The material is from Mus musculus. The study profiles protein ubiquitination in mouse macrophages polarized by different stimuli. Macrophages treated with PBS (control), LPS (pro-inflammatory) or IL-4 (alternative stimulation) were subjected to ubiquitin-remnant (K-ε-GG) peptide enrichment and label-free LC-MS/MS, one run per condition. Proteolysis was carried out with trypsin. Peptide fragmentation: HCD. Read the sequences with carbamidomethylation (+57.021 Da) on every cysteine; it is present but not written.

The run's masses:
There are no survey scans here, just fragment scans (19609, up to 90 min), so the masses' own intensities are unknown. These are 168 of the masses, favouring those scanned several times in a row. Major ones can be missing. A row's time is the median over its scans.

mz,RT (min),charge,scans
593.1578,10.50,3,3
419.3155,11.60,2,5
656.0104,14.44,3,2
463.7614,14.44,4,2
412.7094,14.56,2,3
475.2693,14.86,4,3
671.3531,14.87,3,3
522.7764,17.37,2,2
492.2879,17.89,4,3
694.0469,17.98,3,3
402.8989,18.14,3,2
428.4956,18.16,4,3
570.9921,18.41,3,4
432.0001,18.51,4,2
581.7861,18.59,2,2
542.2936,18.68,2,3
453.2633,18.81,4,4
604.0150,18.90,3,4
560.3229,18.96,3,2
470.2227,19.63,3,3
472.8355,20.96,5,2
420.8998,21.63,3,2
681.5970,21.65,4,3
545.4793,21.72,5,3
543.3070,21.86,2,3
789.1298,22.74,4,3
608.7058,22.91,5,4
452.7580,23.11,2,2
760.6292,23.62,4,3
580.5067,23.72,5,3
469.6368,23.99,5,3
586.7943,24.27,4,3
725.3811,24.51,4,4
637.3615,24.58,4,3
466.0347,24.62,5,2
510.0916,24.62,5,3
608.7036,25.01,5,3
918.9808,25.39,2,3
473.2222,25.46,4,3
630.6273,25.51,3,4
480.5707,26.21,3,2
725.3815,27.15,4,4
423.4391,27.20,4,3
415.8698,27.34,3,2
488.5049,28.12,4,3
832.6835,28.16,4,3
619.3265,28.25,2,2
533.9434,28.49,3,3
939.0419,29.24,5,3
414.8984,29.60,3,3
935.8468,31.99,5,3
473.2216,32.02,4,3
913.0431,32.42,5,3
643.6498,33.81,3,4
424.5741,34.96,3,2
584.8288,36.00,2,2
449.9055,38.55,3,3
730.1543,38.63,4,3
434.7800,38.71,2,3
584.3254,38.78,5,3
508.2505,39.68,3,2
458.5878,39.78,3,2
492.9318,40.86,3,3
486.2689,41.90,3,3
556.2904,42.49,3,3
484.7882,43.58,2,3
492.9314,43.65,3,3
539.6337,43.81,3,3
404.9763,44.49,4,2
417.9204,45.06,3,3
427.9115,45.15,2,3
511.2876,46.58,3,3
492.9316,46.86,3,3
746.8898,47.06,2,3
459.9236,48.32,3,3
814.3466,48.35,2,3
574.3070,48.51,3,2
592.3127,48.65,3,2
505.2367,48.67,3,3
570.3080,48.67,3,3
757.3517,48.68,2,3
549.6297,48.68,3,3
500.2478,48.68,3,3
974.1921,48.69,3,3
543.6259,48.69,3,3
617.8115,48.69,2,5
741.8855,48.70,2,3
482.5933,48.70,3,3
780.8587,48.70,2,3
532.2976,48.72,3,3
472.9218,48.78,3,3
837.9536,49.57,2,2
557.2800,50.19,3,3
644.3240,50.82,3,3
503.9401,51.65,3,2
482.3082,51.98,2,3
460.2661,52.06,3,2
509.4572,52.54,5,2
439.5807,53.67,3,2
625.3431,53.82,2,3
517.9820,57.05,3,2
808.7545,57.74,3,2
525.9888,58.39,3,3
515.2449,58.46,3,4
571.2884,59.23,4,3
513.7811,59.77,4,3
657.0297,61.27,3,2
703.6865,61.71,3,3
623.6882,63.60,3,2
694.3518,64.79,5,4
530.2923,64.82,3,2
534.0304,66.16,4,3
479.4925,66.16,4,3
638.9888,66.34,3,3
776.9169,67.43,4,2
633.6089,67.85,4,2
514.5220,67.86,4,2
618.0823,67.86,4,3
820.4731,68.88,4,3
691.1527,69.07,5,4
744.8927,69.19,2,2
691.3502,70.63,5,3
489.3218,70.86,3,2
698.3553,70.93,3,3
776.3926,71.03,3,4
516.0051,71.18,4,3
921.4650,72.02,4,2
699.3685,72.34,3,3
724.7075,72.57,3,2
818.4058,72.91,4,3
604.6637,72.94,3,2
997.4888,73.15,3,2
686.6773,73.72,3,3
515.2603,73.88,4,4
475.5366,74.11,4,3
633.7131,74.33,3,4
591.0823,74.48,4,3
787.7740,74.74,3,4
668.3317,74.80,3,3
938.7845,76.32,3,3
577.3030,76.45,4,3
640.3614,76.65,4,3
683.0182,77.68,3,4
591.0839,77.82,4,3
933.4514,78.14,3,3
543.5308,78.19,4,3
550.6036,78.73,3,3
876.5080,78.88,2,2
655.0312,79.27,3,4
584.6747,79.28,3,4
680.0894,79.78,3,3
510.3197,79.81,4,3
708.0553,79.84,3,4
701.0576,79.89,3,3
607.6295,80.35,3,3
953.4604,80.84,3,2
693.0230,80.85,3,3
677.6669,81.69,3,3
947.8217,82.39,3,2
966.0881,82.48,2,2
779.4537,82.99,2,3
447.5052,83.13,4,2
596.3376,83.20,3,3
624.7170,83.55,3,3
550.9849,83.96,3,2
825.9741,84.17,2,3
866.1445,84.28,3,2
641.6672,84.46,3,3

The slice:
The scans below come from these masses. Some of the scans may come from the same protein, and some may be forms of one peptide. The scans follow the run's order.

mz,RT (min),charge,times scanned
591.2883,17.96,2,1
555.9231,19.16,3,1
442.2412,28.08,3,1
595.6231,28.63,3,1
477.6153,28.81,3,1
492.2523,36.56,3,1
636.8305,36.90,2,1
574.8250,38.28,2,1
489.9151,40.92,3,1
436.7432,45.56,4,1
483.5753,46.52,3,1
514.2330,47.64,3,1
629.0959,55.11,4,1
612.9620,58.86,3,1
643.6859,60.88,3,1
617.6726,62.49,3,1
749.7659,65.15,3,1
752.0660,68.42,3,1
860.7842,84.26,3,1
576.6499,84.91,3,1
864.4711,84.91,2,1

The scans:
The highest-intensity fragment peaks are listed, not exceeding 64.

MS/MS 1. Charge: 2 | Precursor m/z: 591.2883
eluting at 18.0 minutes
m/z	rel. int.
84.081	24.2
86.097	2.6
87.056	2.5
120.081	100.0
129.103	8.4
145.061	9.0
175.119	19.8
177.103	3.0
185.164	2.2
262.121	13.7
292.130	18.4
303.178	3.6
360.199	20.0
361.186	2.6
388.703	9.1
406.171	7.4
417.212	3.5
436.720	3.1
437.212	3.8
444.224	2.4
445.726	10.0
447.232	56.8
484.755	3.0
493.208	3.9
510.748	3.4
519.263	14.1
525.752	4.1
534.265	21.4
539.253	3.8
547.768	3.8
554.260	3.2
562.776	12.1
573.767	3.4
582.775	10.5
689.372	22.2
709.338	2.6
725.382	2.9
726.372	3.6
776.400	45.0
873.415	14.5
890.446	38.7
Explained peaks:
175.119 → y1
303.178 → y2
360.199 → y3
447.232 → y4
689.372 → y5
776.400 → y6
388.703 → y6 2+
890.446 → y7
445.726 → y7 2+
519.263 → y8 2+
547.768 → y9 2+
145.061 → b2
292.130 → b3
406.171 → b4
493.208 → b5
873.415 → y7-NH3
436.720 → y7-H2O 2+
437.212 → y7-NH3 2+
510.748 → y8-NH3 2+
539.253 → y9-NH3 2+
582.775 → parent-NH3 2+
262.121 → internal FN
417.212 → internal SK[+114.0429]S
444.224 → internal NSK[+114.0429]
87.056 → immonium N
120.081 → immonium F
Putative peptide: SGFNSK[+114.0429]SGQR
Confidence: 0.99
Source protein: Heterogeneous nuclear ribonucleoproteins C1/C2 (Hnrnpc, Q9Z204)

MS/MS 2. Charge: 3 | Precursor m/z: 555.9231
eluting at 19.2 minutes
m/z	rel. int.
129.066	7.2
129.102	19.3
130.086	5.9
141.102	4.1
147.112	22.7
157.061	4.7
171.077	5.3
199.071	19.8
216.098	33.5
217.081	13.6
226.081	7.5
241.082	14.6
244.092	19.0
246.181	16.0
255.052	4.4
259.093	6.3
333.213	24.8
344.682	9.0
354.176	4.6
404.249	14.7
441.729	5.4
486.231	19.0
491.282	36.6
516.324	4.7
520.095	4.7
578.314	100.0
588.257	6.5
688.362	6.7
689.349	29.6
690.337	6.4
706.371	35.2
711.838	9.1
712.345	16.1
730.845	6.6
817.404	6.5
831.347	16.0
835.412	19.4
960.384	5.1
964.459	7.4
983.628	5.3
Explained peaks:
147.112 → y1
246.181 → y2
333.213 → y3
404.249 → y4
491.282 → y5
578.314 → y6
706.371 → y7
835.412 → y8
964.459 → y9
711.838 → y12 2+
244.092 → b2
486.231 → b3
831.347 → b6
960.384 → b7
129.102 → y1-H2O
130.086 → y1-NH3
688.362 → y7-H2O
689.349 → y7-NH3
344.682 → y7-H2O 2+
817.404 → y8-H2O
226.081 → b2-H2O
216.098 → a2
199.071 → internal SE-H2O
217.081 → internal SE
241.082 → internal EE-H2O
259.093 → internal EE
Putative peptide: NEK[+114.0429]SEEEQSSASVK
Confidence: 0.99
Source protein: Heterogeneous nuclear ribonucleoproteins C1/C2 (Hnrnpc, Q9Z204)

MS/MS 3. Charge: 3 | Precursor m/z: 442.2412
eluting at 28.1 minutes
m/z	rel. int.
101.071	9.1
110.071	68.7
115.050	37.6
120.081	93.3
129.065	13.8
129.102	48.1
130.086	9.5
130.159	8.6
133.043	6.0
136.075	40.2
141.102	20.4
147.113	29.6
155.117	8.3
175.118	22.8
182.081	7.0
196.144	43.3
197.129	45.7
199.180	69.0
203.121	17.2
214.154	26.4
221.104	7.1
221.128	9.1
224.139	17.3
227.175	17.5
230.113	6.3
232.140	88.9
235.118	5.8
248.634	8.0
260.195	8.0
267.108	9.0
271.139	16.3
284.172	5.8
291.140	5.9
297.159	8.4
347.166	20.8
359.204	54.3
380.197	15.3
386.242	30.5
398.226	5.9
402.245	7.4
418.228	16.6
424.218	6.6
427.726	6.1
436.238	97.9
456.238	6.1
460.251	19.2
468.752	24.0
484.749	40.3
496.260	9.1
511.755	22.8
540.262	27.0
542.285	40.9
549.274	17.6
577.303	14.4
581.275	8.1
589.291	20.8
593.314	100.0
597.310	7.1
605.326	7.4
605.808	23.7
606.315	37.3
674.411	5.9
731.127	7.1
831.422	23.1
Explained peaks:
175.118 → y1
359.204 → y3
496.260 → y4
248.634 → y4 2+
593.314 → y5
297.159 → y5 2+
418.228 → y6 2+
468.752 → y7 2+
542.285 → y8 2+
224.139 → b2-H2O
101.071 → a1
214.154 → a2
436.238 → parent-H2O 3+
110.071 → immonium H
120.081 → immonium F
Putative peptide: QIFTK[+114.0429]PHPSR
Confidence: 0.99
Source protein: WD repeat- and FYVE domain-containing protein 4 (Wdfy4, E9Q2M9)

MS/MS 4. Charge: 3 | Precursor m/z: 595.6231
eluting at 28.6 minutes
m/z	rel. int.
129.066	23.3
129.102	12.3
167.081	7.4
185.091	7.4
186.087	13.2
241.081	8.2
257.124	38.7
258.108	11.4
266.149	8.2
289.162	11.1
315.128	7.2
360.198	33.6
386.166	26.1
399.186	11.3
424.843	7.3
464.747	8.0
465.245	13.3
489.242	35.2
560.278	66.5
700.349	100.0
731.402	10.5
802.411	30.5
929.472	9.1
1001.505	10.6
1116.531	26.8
Explained peaks:
289.162 → y3
360.198 → y4
489.242 → y5
560.278 → y6
802.411 → y7
1001.505 → y9
1116.531 → y10
700.349 → y13 2+
129.066 → b2
257.124 → b3
386.166 → b4
167.081 → internal PS-H2O
185.091 → internal PS
186.087 → internal GQ
258.108 → internal QE
315.128 → internal GQE
399.186 → internal PSVD
Putative peptide: AGQEPSVDAQK[+114.0429]AEAGGR
Confidence: 0.99
Source protein: WD repeat- and FYVE domain-containing protein 4 (Wdfy4, E9Q2M9)

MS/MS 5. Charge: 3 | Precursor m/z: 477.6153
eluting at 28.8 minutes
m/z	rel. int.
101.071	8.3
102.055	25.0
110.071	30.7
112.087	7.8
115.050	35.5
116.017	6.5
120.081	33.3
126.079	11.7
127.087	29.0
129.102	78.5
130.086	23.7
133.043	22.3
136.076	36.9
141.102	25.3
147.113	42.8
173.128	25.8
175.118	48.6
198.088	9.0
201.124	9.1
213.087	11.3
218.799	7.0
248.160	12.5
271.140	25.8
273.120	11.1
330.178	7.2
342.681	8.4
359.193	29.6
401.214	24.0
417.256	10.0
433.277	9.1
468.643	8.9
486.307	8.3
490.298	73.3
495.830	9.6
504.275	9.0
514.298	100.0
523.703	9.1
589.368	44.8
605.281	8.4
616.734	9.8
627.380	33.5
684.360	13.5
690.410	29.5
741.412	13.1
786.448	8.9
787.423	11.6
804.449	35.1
Explained peaks:
147.113 → y1
248.160 → y2
490.298 → y3
589.368 → y4
690.410 → y5
804.449 → y6
330.178 → b4
401.214 → b5
514.298 → b6
627.380 → b7
741.412 → b8
129.102 → y1-H2O
130.086 → y1-NH3
786.448 → y6-H2O
787.423 → y6-NH3
173.128 → internal TV-CO
201.124 → internal TV
273.120 → internal GSGA
Putative peptide: KGSGAILNTVK[+114.0429]TK
Confidence: 0.99
Source protein: DENN domain-containing protein 1A (Dennd1a, Q8K382)

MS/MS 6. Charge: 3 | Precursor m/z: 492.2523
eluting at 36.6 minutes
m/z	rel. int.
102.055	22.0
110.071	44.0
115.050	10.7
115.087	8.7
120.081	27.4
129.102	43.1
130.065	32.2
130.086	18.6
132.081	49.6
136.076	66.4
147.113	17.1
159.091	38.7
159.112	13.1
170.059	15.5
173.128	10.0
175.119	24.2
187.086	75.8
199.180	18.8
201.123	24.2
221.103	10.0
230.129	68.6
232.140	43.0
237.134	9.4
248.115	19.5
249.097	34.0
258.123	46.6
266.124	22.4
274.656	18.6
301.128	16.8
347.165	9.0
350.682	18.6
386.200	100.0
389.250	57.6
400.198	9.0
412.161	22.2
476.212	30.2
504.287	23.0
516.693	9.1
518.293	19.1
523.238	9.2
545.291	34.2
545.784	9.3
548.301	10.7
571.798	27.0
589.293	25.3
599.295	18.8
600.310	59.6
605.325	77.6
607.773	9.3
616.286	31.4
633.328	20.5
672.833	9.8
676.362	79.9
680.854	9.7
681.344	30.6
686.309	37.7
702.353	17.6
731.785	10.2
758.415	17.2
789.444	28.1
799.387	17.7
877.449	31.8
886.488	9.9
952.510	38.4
Explained peaks:
147.113 → y1
389.250 → y2
518.293 → y3
605.325 → y4
676.362 → y5
789.444 → y6
952.510 → y7
545.291 → y8 2+
702.353 → y10 2+
258.123 → b2
523.238 → b4
686.309 → b5
799.387 → b6
400.198 → b6 2+
129.102 → y1-H2O
130.086 → y1-NH3
600.310 → y9-H2O 2+
230.129 → a2
266.124 → internal QH
301.128 → internal HY
102.055 → immonium E
110.071 → immonium H
136.076 → immonium Y
159.091 → immonium W
Putative peptide: AWQHYLASEK[+114.0429]K
Confidence: 0.99
Source protein: WD repeat- and FYVE domain-containing protein 4 (Wdfy4, E9Q2M9)

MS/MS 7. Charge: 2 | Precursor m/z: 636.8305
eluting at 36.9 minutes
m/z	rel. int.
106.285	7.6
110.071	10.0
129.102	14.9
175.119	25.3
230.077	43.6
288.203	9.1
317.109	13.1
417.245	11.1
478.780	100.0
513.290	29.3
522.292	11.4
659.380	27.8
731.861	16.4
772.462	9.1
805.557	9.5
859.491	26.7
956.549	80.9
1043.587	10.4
Explained peaks:
175.119 → y1
288.203 → y2
417.245 → y3
659.380 → y4
772.462 → y5
859.491 → y6
956.549 → y7
478.780 → y7 2+
1043.587 → y8
522.292 → y8 2+
230.077 → b2
317.109 → b3
513.290 → y8-H2O 2+
Putative peptide: DNSPSLK[+114.0429]EIR
Confidence: 0.99
Source protein: C-Maf-inducing protein (Cmip, Q9D486)

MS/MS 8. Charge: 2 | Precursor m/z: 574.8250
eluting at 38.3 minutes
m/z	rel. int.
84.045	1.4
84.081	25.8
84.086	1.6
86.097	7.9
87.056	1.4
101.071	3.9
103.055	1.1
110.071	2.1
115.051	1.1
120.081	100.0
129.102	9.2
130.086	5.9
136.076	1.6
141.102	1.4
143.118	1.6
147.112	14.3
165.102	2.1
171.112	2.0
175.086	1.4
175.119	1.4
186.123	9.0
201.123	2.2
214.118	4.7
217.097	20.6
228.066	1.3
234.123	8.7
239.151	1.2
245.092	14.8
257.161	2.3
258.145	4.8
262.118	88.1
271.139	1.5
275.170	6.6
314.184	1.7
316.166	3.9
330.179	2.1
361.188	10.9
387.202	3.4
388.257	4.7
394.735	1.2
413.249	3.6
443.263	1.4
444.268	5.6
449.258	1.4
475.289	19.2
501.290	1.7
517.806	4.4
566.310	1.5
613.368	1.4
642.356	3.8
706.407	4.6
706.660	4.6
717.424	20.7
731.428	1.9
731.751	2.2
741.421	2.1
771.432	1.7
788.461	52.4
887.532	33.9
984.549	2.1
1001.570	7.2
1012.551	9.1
Explained peaks:
147.112 → y1
275.170 → y2
388.257 → y3
475.289 → y4
717.424 → y5
788.461 → y6
394.735 → y6 2+
887.532 → y7
444.268 → y7 2+
1001.570 → y8
501.290 → y8 2+
262.118 → b2
361.188 → b3
129.102 → y1-H2O
130.086 → y1-NH3
257.161 → y2-H2O
258.145 → y2-NH3
771.432 → y6-NH3
984.549 → y8-NH3
245.092 → b2-NH3
234.123 → a2
566.310 → parent-NH3 2+
143.118 → internal VA-CO
171.112 → internal VA
186.123 → internal NV-CO
201.123 → internal SL
214.118 → internal NV
314.184 → internal AK[+114.0429]
330.179 → internal K[+114.0429]S
413.249 → internal VAK[+114.0429]
443.263 → internal K[+114.0429]SL
84.045 → immonium Q-NH3
84.081 → immonium K-NH3
86.097 → immonium L/I
87.056 → immonium N
101.071 → immonium Q
120.081 → immonium F
Putative peptide: FNVAK[+114.0429]SLQK
Confidence: 0.99
Source protein: Serine/threonine-protein phosphatase 2A 65 kDa regulatory subunit A beta isoform (Ppp2r1b, Q7TNP2) (or a close relative)

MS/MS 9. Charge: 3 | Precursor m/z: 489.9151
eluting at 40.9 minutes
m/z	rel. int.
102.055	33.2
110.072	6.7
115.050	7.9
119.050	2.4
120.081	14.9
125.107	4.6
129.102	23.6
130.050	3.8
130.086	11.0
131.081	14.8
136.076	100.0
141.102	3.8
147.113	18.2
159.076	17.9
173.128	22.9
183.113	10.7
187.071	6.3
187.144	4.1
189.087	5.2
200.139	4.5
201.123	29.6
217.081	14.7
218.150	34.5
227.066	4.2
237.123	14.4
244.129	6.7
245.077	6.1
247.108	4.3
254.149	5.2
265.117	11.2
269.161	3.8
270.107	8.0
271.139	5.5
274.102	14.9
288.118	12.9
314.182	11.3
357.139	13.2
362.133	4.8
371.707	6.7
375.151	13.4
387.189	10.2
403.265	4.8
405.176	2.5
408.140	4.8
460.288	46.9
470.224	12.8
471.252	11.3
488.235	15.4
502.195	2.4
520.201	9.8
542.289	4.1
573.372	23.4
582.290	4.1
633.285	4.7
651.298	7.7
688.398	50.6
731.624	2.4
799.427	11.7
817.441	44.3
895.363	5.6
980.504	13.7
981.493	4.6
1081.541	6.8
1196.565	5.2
Explained peaks:
147.113 → y1
218.150 → y2
460.288 → y3
573.372 → y4
688.398 → y5
817.441 → y6
980.504 → y7
201.123 → b2
387.189 → b4
488.235 → b5
651.298 → b6
895.363 → b8
129.102 → y1-H2O
130.086 → y1-NH3
200.139 → y2-H2O
799.427 → y6-H2O
183.113 → b2-H2O
254.149 → b3-H2O
470.224 → b5-H2O
633.285 → b6-H2O
173.128 → a2
131.081 → internal SA-CO
159.076 → internal SA
187.071 → internal AD
189.087 → internal DT-CO
217.081 → internal DT
227.066 → internal ED-H2O
237.123 → internal TY-CO
245.077 → internal ED
247.108 → internal TY-H2O
265.117 → internal TY
270.107 → internal ADT-H2O
274.102 → internal SAD
288.118 → internal ADT
314.182 → internal K[+114.0429]A
375.151 → internal SADT
408.140 → internal YED
471.252 → internal DLK[+114.0429]
542.289 → internal DLK[+114.0429]A
102.055 → immonium E
136.076 → immonium Y
Putative peptide: LSADTYEDLK[+114.0429]AK
Confidence: 0.99
Source protein: C-Maf-inducing protein (Cmip, Q9D486)

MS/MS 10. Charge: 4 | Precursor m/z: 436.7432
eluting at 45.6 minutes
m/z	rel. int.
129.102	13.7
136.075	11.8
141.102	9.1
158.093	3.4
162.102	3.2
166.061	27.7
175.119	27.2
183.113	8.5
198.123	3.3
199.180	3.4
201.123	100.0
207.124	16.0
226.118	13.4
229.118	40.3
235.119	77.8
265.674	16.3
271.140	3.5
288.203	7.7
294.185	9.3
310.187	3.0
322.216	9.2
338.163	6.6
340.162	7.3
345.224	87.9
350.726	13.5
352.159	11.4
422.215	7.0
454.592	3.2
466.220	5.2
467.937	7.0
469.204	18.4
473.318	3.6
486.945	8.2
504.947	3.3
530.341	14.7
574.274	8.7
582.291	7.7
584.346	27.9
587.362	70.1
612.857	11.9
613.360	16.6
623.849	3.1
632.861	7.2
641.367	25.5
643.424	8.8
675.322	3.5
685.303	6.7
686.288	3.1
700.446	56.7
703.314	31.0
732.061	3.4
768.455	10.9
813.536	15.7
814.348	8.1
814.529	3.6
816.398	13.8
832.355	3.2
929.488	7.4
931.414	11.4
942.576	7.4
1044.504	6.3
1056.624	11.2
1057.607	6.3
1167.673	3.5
Explained peaks:
175.119 → y1
288.203 → y2
345.224 → y3
587.362 → y4
294.185 → y4 2+
700.446 → y5
350.726 → y5 2+
813.536 → y6
942.576 → y7
1056.624 → y8
641.367 → y10 2+
229.118 → b2
466.220 → b8 2+
1044.504 → b9
158.093 → y1-NH3
201.123 → a2
198.123 → internal PQ-CO
207.124 → internal PH-CO
226.118 → internal PQ
235.119 → internal PH
340.162 → internal PQN
469.204 → internal PQNE
574.274 → internal PHPQN
582.291 → internal PQNEL
703.314 → internal PHPQNE
Putative peptide: VEPHPQNELLK[+114.0429]GLR
Confidence: 0.99
Source protein: CDK5 regulatory subunit-associated protein 2 (Cdk5rap2, Q8K389)

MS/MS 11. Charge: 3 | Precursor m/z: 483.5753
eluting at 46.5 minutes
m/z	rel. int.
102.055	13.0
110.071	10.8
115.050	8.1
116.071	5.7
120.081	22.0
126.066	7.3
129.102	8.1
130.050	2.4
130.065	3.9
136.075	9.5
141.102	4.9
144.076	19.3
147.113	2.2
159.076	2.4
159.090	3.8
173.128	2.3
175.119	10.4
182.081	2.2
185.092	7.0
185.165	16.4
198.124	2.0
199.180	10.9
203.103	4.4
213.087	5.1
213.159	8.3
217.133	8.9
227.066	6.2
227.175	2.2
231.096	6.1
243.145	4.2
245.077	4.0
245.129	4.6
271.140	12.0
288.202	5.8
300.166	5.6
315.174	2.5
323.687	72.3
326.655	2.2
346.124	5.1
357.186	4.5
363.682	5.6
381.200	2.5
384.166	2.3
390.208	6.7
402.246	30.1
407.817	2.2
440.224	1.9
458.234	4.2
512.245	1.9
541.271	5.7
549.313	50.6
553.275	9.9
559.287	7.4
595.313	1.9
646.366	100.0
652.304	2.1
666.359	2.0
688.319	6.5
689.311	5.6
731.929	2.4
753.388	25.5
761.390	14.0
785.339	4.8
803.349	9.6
Explained peaks:
175.119 → y1
288.202 → y2
402.246 → y3
549.313 → y4
646.366 → y5
323.687 → y5 2+
761.390 → y6
381.200 → y6 2+
300.166 → b2
357.186 → b3
458.234 → b4
559.287 → b5
688.319 → b6
803.349 → b7
315.174 → y5-NH3 2+
440.224 → b4-H2O
541.271 → b5-H2O
271.140 → b5-H2O 2+
785.339 → b7-H2O
159.076 → internal GT
185.092 → internal DP-CO
203.103 → internal TT
213.087 → internal DP
217.133 → internal PF-CO
227.066 → internal ED-H2O
231.096 → internal TE
245.077 → internal ED
245.129 → internal PF
346.124 → internal TED
102.055 → immonium E
120.081 → immonium F
Putative peptide: GK[+114.0429]GTTEDPFNLR
Confidence: 0.99
Source protein: WD repeat- and FYVE domain-containing protein 4 (Wdfy4, E9Q2M9)

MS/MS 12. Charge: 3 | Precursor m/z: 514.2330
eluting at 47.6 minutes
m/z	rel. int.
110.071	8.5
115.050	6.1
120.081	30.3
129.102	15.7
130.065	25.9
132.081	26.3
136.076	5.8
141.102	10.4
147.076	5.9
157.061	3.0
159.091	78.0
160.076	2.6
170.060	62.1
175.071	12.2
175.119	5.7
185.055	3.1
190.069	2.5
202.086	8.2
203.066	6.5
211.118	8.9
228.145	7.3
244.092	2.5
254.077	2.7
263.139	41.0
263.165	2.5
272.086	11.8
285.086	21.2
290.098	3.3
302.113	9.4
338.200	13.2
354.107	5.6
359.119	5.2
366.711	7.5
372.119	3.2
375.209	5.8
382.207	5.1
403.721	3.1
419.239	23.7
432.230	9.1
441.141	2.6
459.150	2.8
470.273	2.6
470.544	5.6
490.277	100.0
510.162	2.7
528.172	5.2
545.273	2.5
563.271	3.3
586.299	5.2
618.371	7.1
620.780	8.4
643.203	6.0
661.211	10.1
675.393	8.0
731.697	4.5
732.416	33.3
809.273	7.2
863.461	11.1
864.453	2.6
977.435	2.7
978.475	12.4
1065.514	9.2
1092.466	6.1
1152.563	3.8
Explained peaks:
263.139 → y2
419.239 → y3
490.277 → y4
732.416 → y5
366.711 → y5 2+
863.461 → y6
432.230 → y6 2+
978.475 → y7
1065.514 → y8
302.113 → b2
809.273 → b7
147.076 → internal SS-CO
157.061 → internal SS-H2O
175.071 → internal SS
185.055 → internal DS-H2O
203.066 → internal DS
228.145 → internal AR
272.086 → internal DSS-H2O
290.098 → internal DSS
120.081 → immonium F
159.091 → immonium W
Putative peptide: WDSSSDMK[+114.0429]ARPF
Confidence: 0.99
Source protein: WD repeat- and FYVE domain-containing protein 4 (Wdfy4, E9Q2M9)

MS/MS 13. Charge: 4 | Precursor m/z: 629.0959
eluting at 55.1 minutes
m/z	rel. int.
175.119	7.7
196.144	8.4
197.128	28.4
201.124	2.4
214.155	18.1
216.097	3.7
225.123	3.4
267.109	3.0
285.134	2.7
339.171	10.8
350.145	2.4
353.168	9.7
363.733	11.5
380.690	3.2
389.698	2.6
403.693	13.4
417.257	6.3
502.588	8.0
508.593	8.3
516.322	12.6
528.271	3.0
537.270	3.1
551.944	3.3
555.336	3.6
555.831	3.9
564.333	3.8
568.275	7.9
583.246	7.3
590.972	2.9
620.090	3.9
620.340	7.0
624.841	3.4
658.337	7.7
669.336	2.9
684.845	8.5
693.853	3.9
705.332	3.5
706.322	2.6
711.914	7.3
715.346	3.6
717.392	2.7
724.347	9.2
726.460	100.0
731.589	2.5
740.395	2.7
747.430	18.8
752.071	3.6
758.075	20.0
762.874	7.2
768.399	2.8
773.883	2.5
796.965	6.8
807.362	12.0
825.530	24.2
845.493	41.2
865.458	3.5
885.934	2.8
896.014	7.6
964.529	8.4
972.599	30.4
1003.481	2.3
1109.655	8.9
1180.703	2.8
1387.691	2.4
Explained peaks:
175.119 → y1
417.257 → y2
516.322 → y3
726.460 → y5
363.733 → y5 2+
825.530 → y6
972.599 → y7
1109.655 → y8
555.336 → y8 2+
1180.703 → y9
711.914 → y11 2+
747.430 → y12 2+
796.965 → y13 2+
845.493 → y14 2+
896.014 → y15 2+
758.075 → y19 3+
225.123 → b2-NH3
568.275 → b5-H2O
705.332 → b6-H2O
706.322 → b6-NH3
353.168 → b6-H2O 2+
807.362 → b7-NH3
403.693 → b7-H2O 2+
1003.481 → b9-NH3
537.270 → b10-H2O 2+
658.337 → b12-H2O 2+
1387.691 → b13-NH3
693.853 → b13-H2O 2+
762.874 → b14-NH3 2+
885.934 → b16-NH3 2+
214.155 → a2
624.841 → parent-NH3 4+
197.128 → internal PV
201.124 → internal IS
216.097 → internal SQ
267.109 → internal EH
285.134 → internal HF
Putative peptide: QISQEHTPVALEAHFVPLVK[+114.0429]R
Confidence: 0.99
Source protein: Serine/threonine-protein phosphatase 2A 65 kDa regulatory subunit A beta isoform (Ppp2r1b, Q7TNP2)

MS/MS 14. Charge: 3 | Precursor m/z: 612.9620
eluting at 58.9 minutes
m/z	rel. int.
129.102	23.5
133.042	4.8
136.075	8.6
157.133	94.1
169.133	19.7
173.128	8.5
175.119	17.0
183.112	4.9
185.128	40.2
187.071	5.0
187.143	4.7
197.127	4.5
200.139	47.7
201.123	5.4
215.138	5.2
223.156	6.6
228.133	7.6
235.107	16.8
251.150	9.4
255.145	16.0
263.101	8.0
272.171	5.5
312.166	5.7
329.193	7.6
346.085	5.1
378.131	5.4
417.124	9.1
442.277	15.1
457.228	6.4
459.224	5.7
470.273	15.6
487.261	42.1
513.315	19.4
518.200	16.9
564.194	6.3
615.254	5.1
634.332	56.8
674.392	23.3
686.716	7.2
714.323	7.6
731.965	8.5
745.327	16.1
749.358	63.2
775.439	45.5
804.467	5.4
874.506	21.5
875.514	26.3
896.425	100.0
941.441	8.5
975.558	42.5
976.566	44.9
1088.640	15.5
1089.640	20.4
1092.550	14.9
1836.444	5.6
Explained peaks:
175.119 → y1
272.171 → y2
329.193 → y3
487.261 → y5
634.332 → y6
749.358 → y7
896.425 → y8
1092.550 → y10
228.133 → b2
470.273 → b3
745.327 → b5
941.441 → b7
255.145 → y2-NH3
312.166 → y3-NH3
200.139 → a2
442.277 → a3
169.133 → internal PV-CO
197.127 → internal PV
235.107 → internal FD-CO
263.101 → internal FD
459.224 → internal DPVF
518.200 → internal K[+114.0429]CD
615.254 → internal K[+114.0429]CDP
133.042 → immonium C(cam)
Putative peptide: NLK[+114.0429]CDPVFDFGTGPR
Confidence: 0.99
Source protein: Eukaryotic translation initiation factor 2A (Eif2a, Q8BJW6)

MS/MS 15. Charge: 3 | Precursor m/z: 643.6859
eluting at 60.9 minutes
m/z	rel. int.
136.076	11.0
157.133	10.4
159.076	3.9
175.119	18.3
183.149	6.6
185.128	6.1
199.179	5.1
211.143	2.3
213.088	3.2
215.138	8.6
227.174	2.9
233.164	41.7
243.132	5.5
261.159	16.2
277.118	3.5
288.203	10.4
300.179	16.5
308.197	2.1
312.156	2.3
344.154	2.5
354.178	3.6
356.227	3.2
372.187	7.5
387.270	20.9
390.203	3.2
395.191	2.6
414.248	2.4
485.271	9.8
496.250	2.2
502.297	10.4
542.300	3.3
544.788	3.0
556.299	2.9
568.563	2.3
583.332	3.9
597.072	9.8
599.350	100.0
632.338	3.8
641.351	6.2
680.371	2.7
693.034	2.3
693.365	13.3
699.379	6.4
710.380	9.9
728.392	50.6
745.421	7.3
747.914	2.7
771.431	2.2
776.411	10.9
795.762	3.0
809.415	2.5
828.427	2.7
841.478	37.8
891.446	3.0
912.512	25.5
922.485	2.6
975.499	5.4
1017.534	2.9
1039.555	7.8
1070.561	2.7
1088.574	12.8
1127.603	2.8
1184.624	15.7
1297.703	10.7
Explained peaks:
175.119 → y1
288.203 → y2
387.270 → y3
502.297 → y4
599.350 → y5
300.179 → y5 2+
728.392 → y6
841.478 → y7
912.512 → y8
1127.603 → y10
1184.624 → y11
1297.703 → y12
261.159 → b2
390.203 → b3
632.338 → b4
745.421 → b5
1017.534 → b8
1088.574 → b9
544.788 → b9 2+
485.271 → y4-NH3
710.380 → y6-H2O
372.187 → b3-H2O
1070.561 → b9-H2O
233.164 → a2
157.133 → internal AI-CO
185.128 → internal AI
213.088 → internal PD
215.138 → internal IE-CO
243.132 → internal IE
277.118 → internal FE
312.156 → internal PDV
344.154 → internal GSQA
356.227 → internal K[+114.0429]L
Putative peptide: IFEK[+114.0429]LGSQAIEPDVLR
Confidence: 0.99
Source protein: WD repeat- and FYVE domain-containing protein 4 (Wdfy4, E9Q2M9)

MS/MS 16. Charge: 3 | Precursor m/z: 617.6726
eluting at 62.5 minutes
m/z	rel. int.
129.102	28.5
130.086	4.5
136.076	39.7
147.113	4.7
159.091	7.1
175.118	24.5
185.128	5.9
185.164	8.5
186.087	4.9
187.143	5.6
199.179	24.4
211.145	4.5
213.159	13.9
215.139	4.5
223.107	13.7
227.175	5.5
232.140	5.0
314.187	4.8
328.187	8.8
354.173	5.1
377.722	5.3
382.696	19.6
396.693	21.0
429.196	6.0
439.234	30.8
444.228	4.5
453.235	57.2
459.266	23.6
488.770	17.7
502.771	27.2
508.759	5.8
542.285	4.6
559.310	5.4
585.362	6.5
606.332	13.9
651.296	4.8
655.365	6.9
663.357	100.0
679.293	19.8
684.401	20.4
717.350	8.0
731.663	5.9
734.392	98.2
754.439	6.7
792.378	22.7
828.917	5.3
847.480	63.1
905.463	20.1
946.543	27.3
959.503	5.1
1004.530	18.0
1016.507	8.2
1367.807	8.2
Explained peaks:
175.118 → y1
459.266 → y4
606.332 → y5
663.357 → y6
734.392 → y7
847.480 → y8
946.543 → y9
679.293 → b6
792.378 → b7
396.693 → b7 2+
905.463 → b8
453.235 → b8 2+
1004.530 → b9
502.771 → b9 2+
559.310 → b10 2+
444.228 → b8-H2O 2+
223.107 → a2
651.296 → a6
185.128 → internal LA
185.164 → internal LV-CO
199.179 → internal IL-CO
213.159 → internal LV
227.175 → internal IL
429.196 → internal PHGH
542.285 → internal PHGHI
655.365 → internal PHGHIL
136.076 → immonium Y
Putative peptide: YSPHGHILVLAGFGNLR
Confidence: 0.99
Source protein: Eukaryotic translation initiation factor 2A (Eif2a, Q8BJW6)

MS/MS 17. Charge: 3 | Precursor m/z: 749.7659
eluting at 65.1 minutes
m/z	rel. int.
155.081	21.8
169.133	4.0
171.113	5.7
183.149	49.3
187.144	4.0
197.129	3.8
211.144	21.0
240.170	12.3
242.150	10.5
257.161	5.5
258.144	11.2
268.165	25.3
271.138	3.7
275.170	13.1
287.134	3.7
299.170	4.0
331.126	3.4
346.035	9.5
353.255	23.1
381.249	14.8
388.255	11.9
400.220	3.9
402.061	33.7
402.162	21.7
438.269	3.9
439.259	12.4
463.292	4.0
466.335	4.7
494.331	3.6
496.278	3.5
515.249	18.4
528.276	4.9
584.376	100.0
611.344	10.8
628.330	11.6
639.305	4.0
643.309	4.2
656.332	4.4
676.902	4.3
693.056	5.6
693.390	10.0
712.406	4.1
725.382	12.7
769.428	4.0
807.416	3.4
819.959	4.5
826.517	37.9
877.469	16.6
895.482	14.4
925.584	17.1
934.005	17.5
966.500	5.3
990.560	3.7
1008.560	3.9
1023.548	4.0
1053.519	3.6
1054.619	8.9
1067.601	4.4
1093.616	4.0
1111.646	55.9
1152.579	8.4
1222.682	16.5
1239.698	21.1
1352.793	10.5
Explained peaks:
275.170 → y2
388.255 → y3
584.376 → y5
826.517 → y6
925.584 → y7
463.292 → y7 2+
1054.619 → y8
1111.646 → y9
1239.698 → y10
1352.793 → y11
676.902 → y11 2+
712.406 → y12 2+
769.428 → y13 2+
819.959 → y14 2+
877.469 → y15 2+
934.005 → y16 2+
990.560 → y17 2+
693.056 → y18 3+
1067.601 → y19 2+
171.113 → b2
268.165 → b3
381.249 → b4
494.331 → b5
895.482 → b9
1008.560 → b10
257.161 → y2-H2O
258.144 → y2-NH3
1093.616 → y9-H2O
1222.682 → y10-NH3
611.344 → y10-H2O 2+
807.416 → b8-NH3
240.170 → a3
353.255 → a4
466.335 → a5
155.081 → internal GP
169.133 → internal PV-CO
183.149 → internal PI-CO
197.129 → internal PV
211.144 → internal PI
242.150 → internal LQ
287.134 → internal TNA
299.170 → internal NAL
331.126 → internal DTN
400.220 → internal TNAL
402.162 → internal DTNA
438.269 → internal PVLQ
528.276 → internal GEVK[+114.0429]
693.390 → y18 3+ M+1
Putative peptide: IGPILDTNALQGEVK[+114.0429]PVLQK
Confidence: 0.90
Source protein: Serine/threonine-protein phosphatase 2A 65 kDa regulatory subunit A beta isoform (Ppp2r1b, Q7TNP2)

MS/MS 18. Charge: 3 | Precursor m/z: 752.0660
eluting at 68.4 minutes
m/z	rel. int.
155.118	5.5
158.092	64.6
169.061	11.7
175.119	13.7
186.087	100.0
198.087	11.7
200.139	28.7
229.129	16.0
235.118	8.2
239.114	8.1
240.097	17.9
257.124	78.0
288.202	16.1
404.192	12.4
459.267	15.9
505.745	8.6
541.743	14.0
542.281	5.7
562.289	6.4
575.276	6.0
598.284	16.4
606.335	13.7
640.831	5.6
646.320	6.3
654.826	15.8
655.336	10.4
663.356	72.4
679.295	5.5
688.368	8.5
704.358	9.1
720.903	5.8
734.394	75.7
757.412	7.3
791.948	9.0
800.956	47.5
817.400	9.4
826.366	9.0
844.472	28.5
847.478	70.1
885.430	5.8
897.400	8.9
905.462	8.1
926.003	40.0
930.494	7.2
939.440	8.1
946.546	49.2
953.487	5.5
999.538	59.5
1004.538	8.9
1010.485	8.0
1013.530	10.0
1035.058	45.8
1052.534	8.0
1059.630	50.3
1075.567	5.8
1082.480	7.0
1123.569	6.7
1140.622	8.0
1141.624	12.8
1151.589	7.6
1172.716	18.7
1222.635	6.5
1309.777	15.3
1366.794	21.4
Compared with scan 16, this peptide measures about 403.18 Da heavier. The peaks in common include that scan's y1, y4, y5, y6, y7, y8 and y9. Shifted by that mass, divided by the ion's charge: scan 16's b6 to 1082.480 (b10 here), b7 2+ to 598.284 (b11 2+ here), b8 2+ to 654.826 (b12 2+ here), b9 2+ to 704.358 (b13 2+ here).
Explained peaks:
175.119 → y1
288.202 → y2
459.267 → y4
606.335 → y5
663.356 → y6
734.394 → y7
847.478 → y8
946.546 → y9
1059.630 → y10
1172.716 → y11
1309.777 → y12
1366.794 → y13
800.956 → y15 2+
844.472 → y16 2+
926.003 → y17 2+
999.538 → y18 2+
1035.058 → y19 2+
186.087 → b2
257.124 → b3
404.192 → b4
1082.480 → b10
541.743 → b10 2+
598.284 → b11 2+
654.826 → b12 2+
704.358 → b13 2+
169.061 → b2-NH3
239.114 → b3-H2O
240.097 → b3-NH3
158.092 → a2
229.129 → a3
235.118 → internal PH
542.281 → internal PHGHI
Putative peptide: NAAFYSPHGHILVLAGFGNLR
Confidence: 0.99
Source protein: Eukaryotic translation initiation factor 2A (Eif2a, Q8BJW6)

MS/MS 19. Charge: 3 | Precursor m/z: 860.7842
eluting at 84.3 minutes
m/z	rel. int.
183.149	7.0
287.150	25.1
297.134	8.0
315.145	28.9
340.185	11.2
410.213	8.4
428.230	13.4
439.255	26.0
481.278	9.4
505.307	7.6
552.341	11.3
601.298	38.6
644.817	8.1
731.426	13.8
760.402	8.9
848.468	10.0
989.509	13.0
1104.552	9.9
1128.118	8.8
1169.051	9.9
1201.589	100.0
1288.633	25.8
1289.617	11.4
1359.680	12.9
Explained peaks:
760.402 → y5
989.509 → y8
1104.552 → y9
1201.589 → y10
601.298 → y10 2+
1288.633 → y11
644.817 → y11 2+
1359.680 → y12
315.145 → b2
428.230 → b3
297.134 → b2-H2O
410.213 → b3-H2O
848.468 → b7-H2O
287.150 → a2
340.185 → internal PLE
439.255 → internal PLEV
552.341 → internal PLEVI
Putative peptide: QWLPLEVILEASPDGATSQQK[+114.0429]R
Confidence: 0.90
Source protein: WD repeat- and FYVE domain-containing protein 4 (Wdfy4, E9Q2M9)

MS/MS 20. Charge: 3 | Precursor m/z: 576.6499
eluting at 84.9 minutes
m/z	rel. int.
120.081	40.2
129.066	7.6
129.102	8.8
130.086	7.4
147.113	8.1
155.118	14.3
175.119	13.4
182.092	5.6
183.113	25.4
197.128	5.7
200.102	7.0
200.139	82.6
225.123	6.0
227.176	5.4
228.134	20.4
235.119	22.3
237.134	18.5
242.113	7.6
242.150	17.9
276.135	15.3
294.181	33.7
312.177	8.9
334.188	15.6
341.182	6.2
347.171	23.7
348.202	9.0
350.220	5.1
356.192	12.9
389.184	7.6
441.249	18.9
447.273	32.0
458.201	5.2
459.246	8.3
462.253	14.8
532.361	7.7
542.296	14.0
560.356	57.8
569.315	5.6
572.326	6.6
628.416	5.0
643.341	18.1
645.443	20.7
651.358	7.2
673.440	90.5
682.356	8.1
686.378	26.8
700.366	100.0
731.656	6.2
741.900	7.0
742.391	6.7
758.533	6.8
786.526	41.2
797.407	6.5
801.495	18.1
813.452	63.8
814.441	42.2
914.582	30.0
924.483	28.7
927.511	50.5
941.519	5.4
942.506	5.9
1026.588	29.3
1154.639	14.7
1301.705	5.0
Explained peaks:
175.119 → y1
312.177 → y2
459.246 → y3
572.326 → y4
686.378 → y5
814.441 → y6
927.511 → y7
1026.588 → y8
1154.639 → y9
1301.705 → y10
651.358 → y10 2+
228.134 → b2
356.192 → b3
797.407 → y6-NH3
569.315 → y9-NH3 2+
742.391 → y12-NH3 2+
200.139 → a2
347.171 → internal QAF
120.081 → immonium F
Putative peptide: NLQAFQVLQNLFHR
Confidence: 0.99
Source protein: WD repeat- and FYVE domain-containing protein 4 (Wdfy4, E9Q2M9)

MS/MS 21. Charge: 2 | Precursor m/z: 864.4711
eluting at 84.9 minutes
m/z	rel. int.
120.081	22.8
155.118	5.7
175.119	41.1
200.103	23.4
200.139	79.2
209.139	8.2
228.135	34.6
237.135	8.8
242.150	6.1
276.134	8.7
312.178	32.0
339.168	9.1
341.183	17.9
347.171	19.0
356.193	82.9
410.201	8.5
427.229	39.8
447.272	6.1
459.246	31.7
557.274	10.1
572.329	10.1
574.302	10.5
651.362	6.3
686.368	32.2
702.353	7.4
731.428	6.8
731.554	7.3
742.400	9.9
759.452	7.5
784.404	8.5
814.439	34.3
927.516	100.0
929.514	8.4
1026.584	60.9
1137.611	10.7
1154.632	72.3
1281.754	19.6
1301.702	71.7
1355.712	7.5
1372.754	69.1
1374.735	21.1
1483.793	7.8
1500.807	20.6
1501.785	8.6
The same neutral mass as scan 20, at another charge and at about the same time. The peaks in common include that scan's y4, y5, y6, y7, y8, y9, y10 and y10 2+.
Explained peaks:
175.119 → y1
312.178 → y2
459.246 → y3
572.329 → y4
686.368 → y5
814.439 → y6
927.516 → y7
1026.584 → y8
1154.632 → y9
1301.702 → y10
651.362 → y10 2+
1372.754 → y11
1500.807 → y12
228.135 → b2
356.193 → b3
427.229 → b4
574.302 → b5
702.353 → b6
1137.611 → y9-NH3
1355.712 → y11-NH3
1483.793 → y12-NH3
742.400 → y12-NH3 2+
339.168 → b3-NH3
410.201 → b4-NH3
557.274 → b5-NH3
784.404 → b7-NH3
200.139 → a2
200.103 → internal QA
242.150 → internal LQ
276.134 → internal FQ
347.171 → internal QAF
120.081 → immonium F
Putative peptide: NLQAFQVLQNLFHR
Confidence: 0.99
Source protein: WD repeat- and FYVE domain-containing protein 4 (Wdfy4, E9Q2M9)

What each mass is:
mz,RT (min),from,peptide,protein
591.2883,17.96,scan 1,SGFNSK[+114.0429]SGQR,Hnrnpc
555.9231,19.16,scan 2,NEK[+114.0429]SEEEQSSASVK,Hnrnpc
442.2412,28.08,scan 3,QIFTK[+114.0429]PHPSR,Wdfy4
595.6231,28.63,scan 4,AGQEPSVDAQK[+114.0429]AEAGGR,Wdfy4
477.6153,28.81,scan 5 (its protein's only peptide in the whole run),KGSGAILNTVK[+114.0429]TK,Dennd1a (rests on one peptide)
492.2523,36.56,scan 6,AWQHYLASEK[+114.0429]K,Wdfy4
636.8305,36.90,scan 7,DNSPSLK[+114.0429]EIR,Cmip
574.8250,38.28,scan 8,FNVAK[+114.0429]SLQK,Ppp2r1b (or a close relative)
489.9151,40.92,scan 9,LSADTYEDLK[+114.0429]AK,Cmip
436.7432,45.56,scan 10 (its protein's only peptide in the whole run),VEPHPQNELLK[+114.0429]GLR,Cdk5rap2 (rests on one peptide)
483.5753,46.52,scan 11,GK[+114.0429]GTTEDPFNLR,Wdfy4
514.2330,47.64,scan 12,WDSSSDMK[+114.0429]ARPF,Wdfy4
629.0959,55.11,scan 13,QISQEHTPVALEAHFVPLVK[+114.0429]R,Ppp2r1b
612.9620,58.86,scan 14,NLK[+114.0429]CDPVFDFGTGPR,Eif2a
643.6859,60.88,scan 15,IFEK[+114.0429]LGSQAIEPDVLR,Wdfy4
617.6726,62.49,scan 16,YSPHGHILVLAGFGNLR,Eif2a
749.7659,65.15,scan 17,IGPILDTNALQGEVK[+114.0429]PVLQK,Ppp2r1b
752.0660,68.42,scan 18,NAAFYSPHGHILVLAGFGNLR,Eif2a
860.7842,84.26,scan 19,QWLPLEVILEASPDGATSQQK[+114.0429]R,Wdfy4
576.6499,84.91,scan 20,NLQAFQVLQNLFHR,Wdfy4
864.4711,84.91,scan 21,NLQAFQVLQNLFHR,Wdfy4

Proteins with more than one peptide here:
- Scans 1 and 2: 2 peptides of Heterogeneous nuclear ribonucleoproteins C1/C2 (Hnrnpc, Q9Z204). These scans cover residues 171-180 and 238-251 of its 313 residues.
- Scans 3, 4, 6, 11, 12, 15, 19, 20 and 21: 8 peptides of WD repeat- and FYVE domain-containing protein 4 (Wdfy4, E9Q2M9). These scans cover residues 382-395, 731-742, 790-806, 907-922, 1887-1908, 2164-2174, 2516-2527 and 2810-2819 of its 3183 residues.
- Scans 7 and 9: 2 peptides of C-Maf-inducing protein (Cmip, Q9D486). These scans cover residues 347-356 and 747-758 of its 773 residues.
- Scans 8, 13 and 17: 3 peptides of Serine/threonine-protein phosphatase 2A 65 kDa regulatory subunit A beta isoform (Ppp2r1b, Q7TNP2). These scans cover residues 126-146 and 550-578 of its 601 residues. 1 of the peptides could also come from a close relative.
- Scans 14, 16 and 18: 3 peptides of Eukaryotic translation initiation factor 2A (Eif2a, Q8BJW6). These scans cover residues 303-338 of its 581 residues.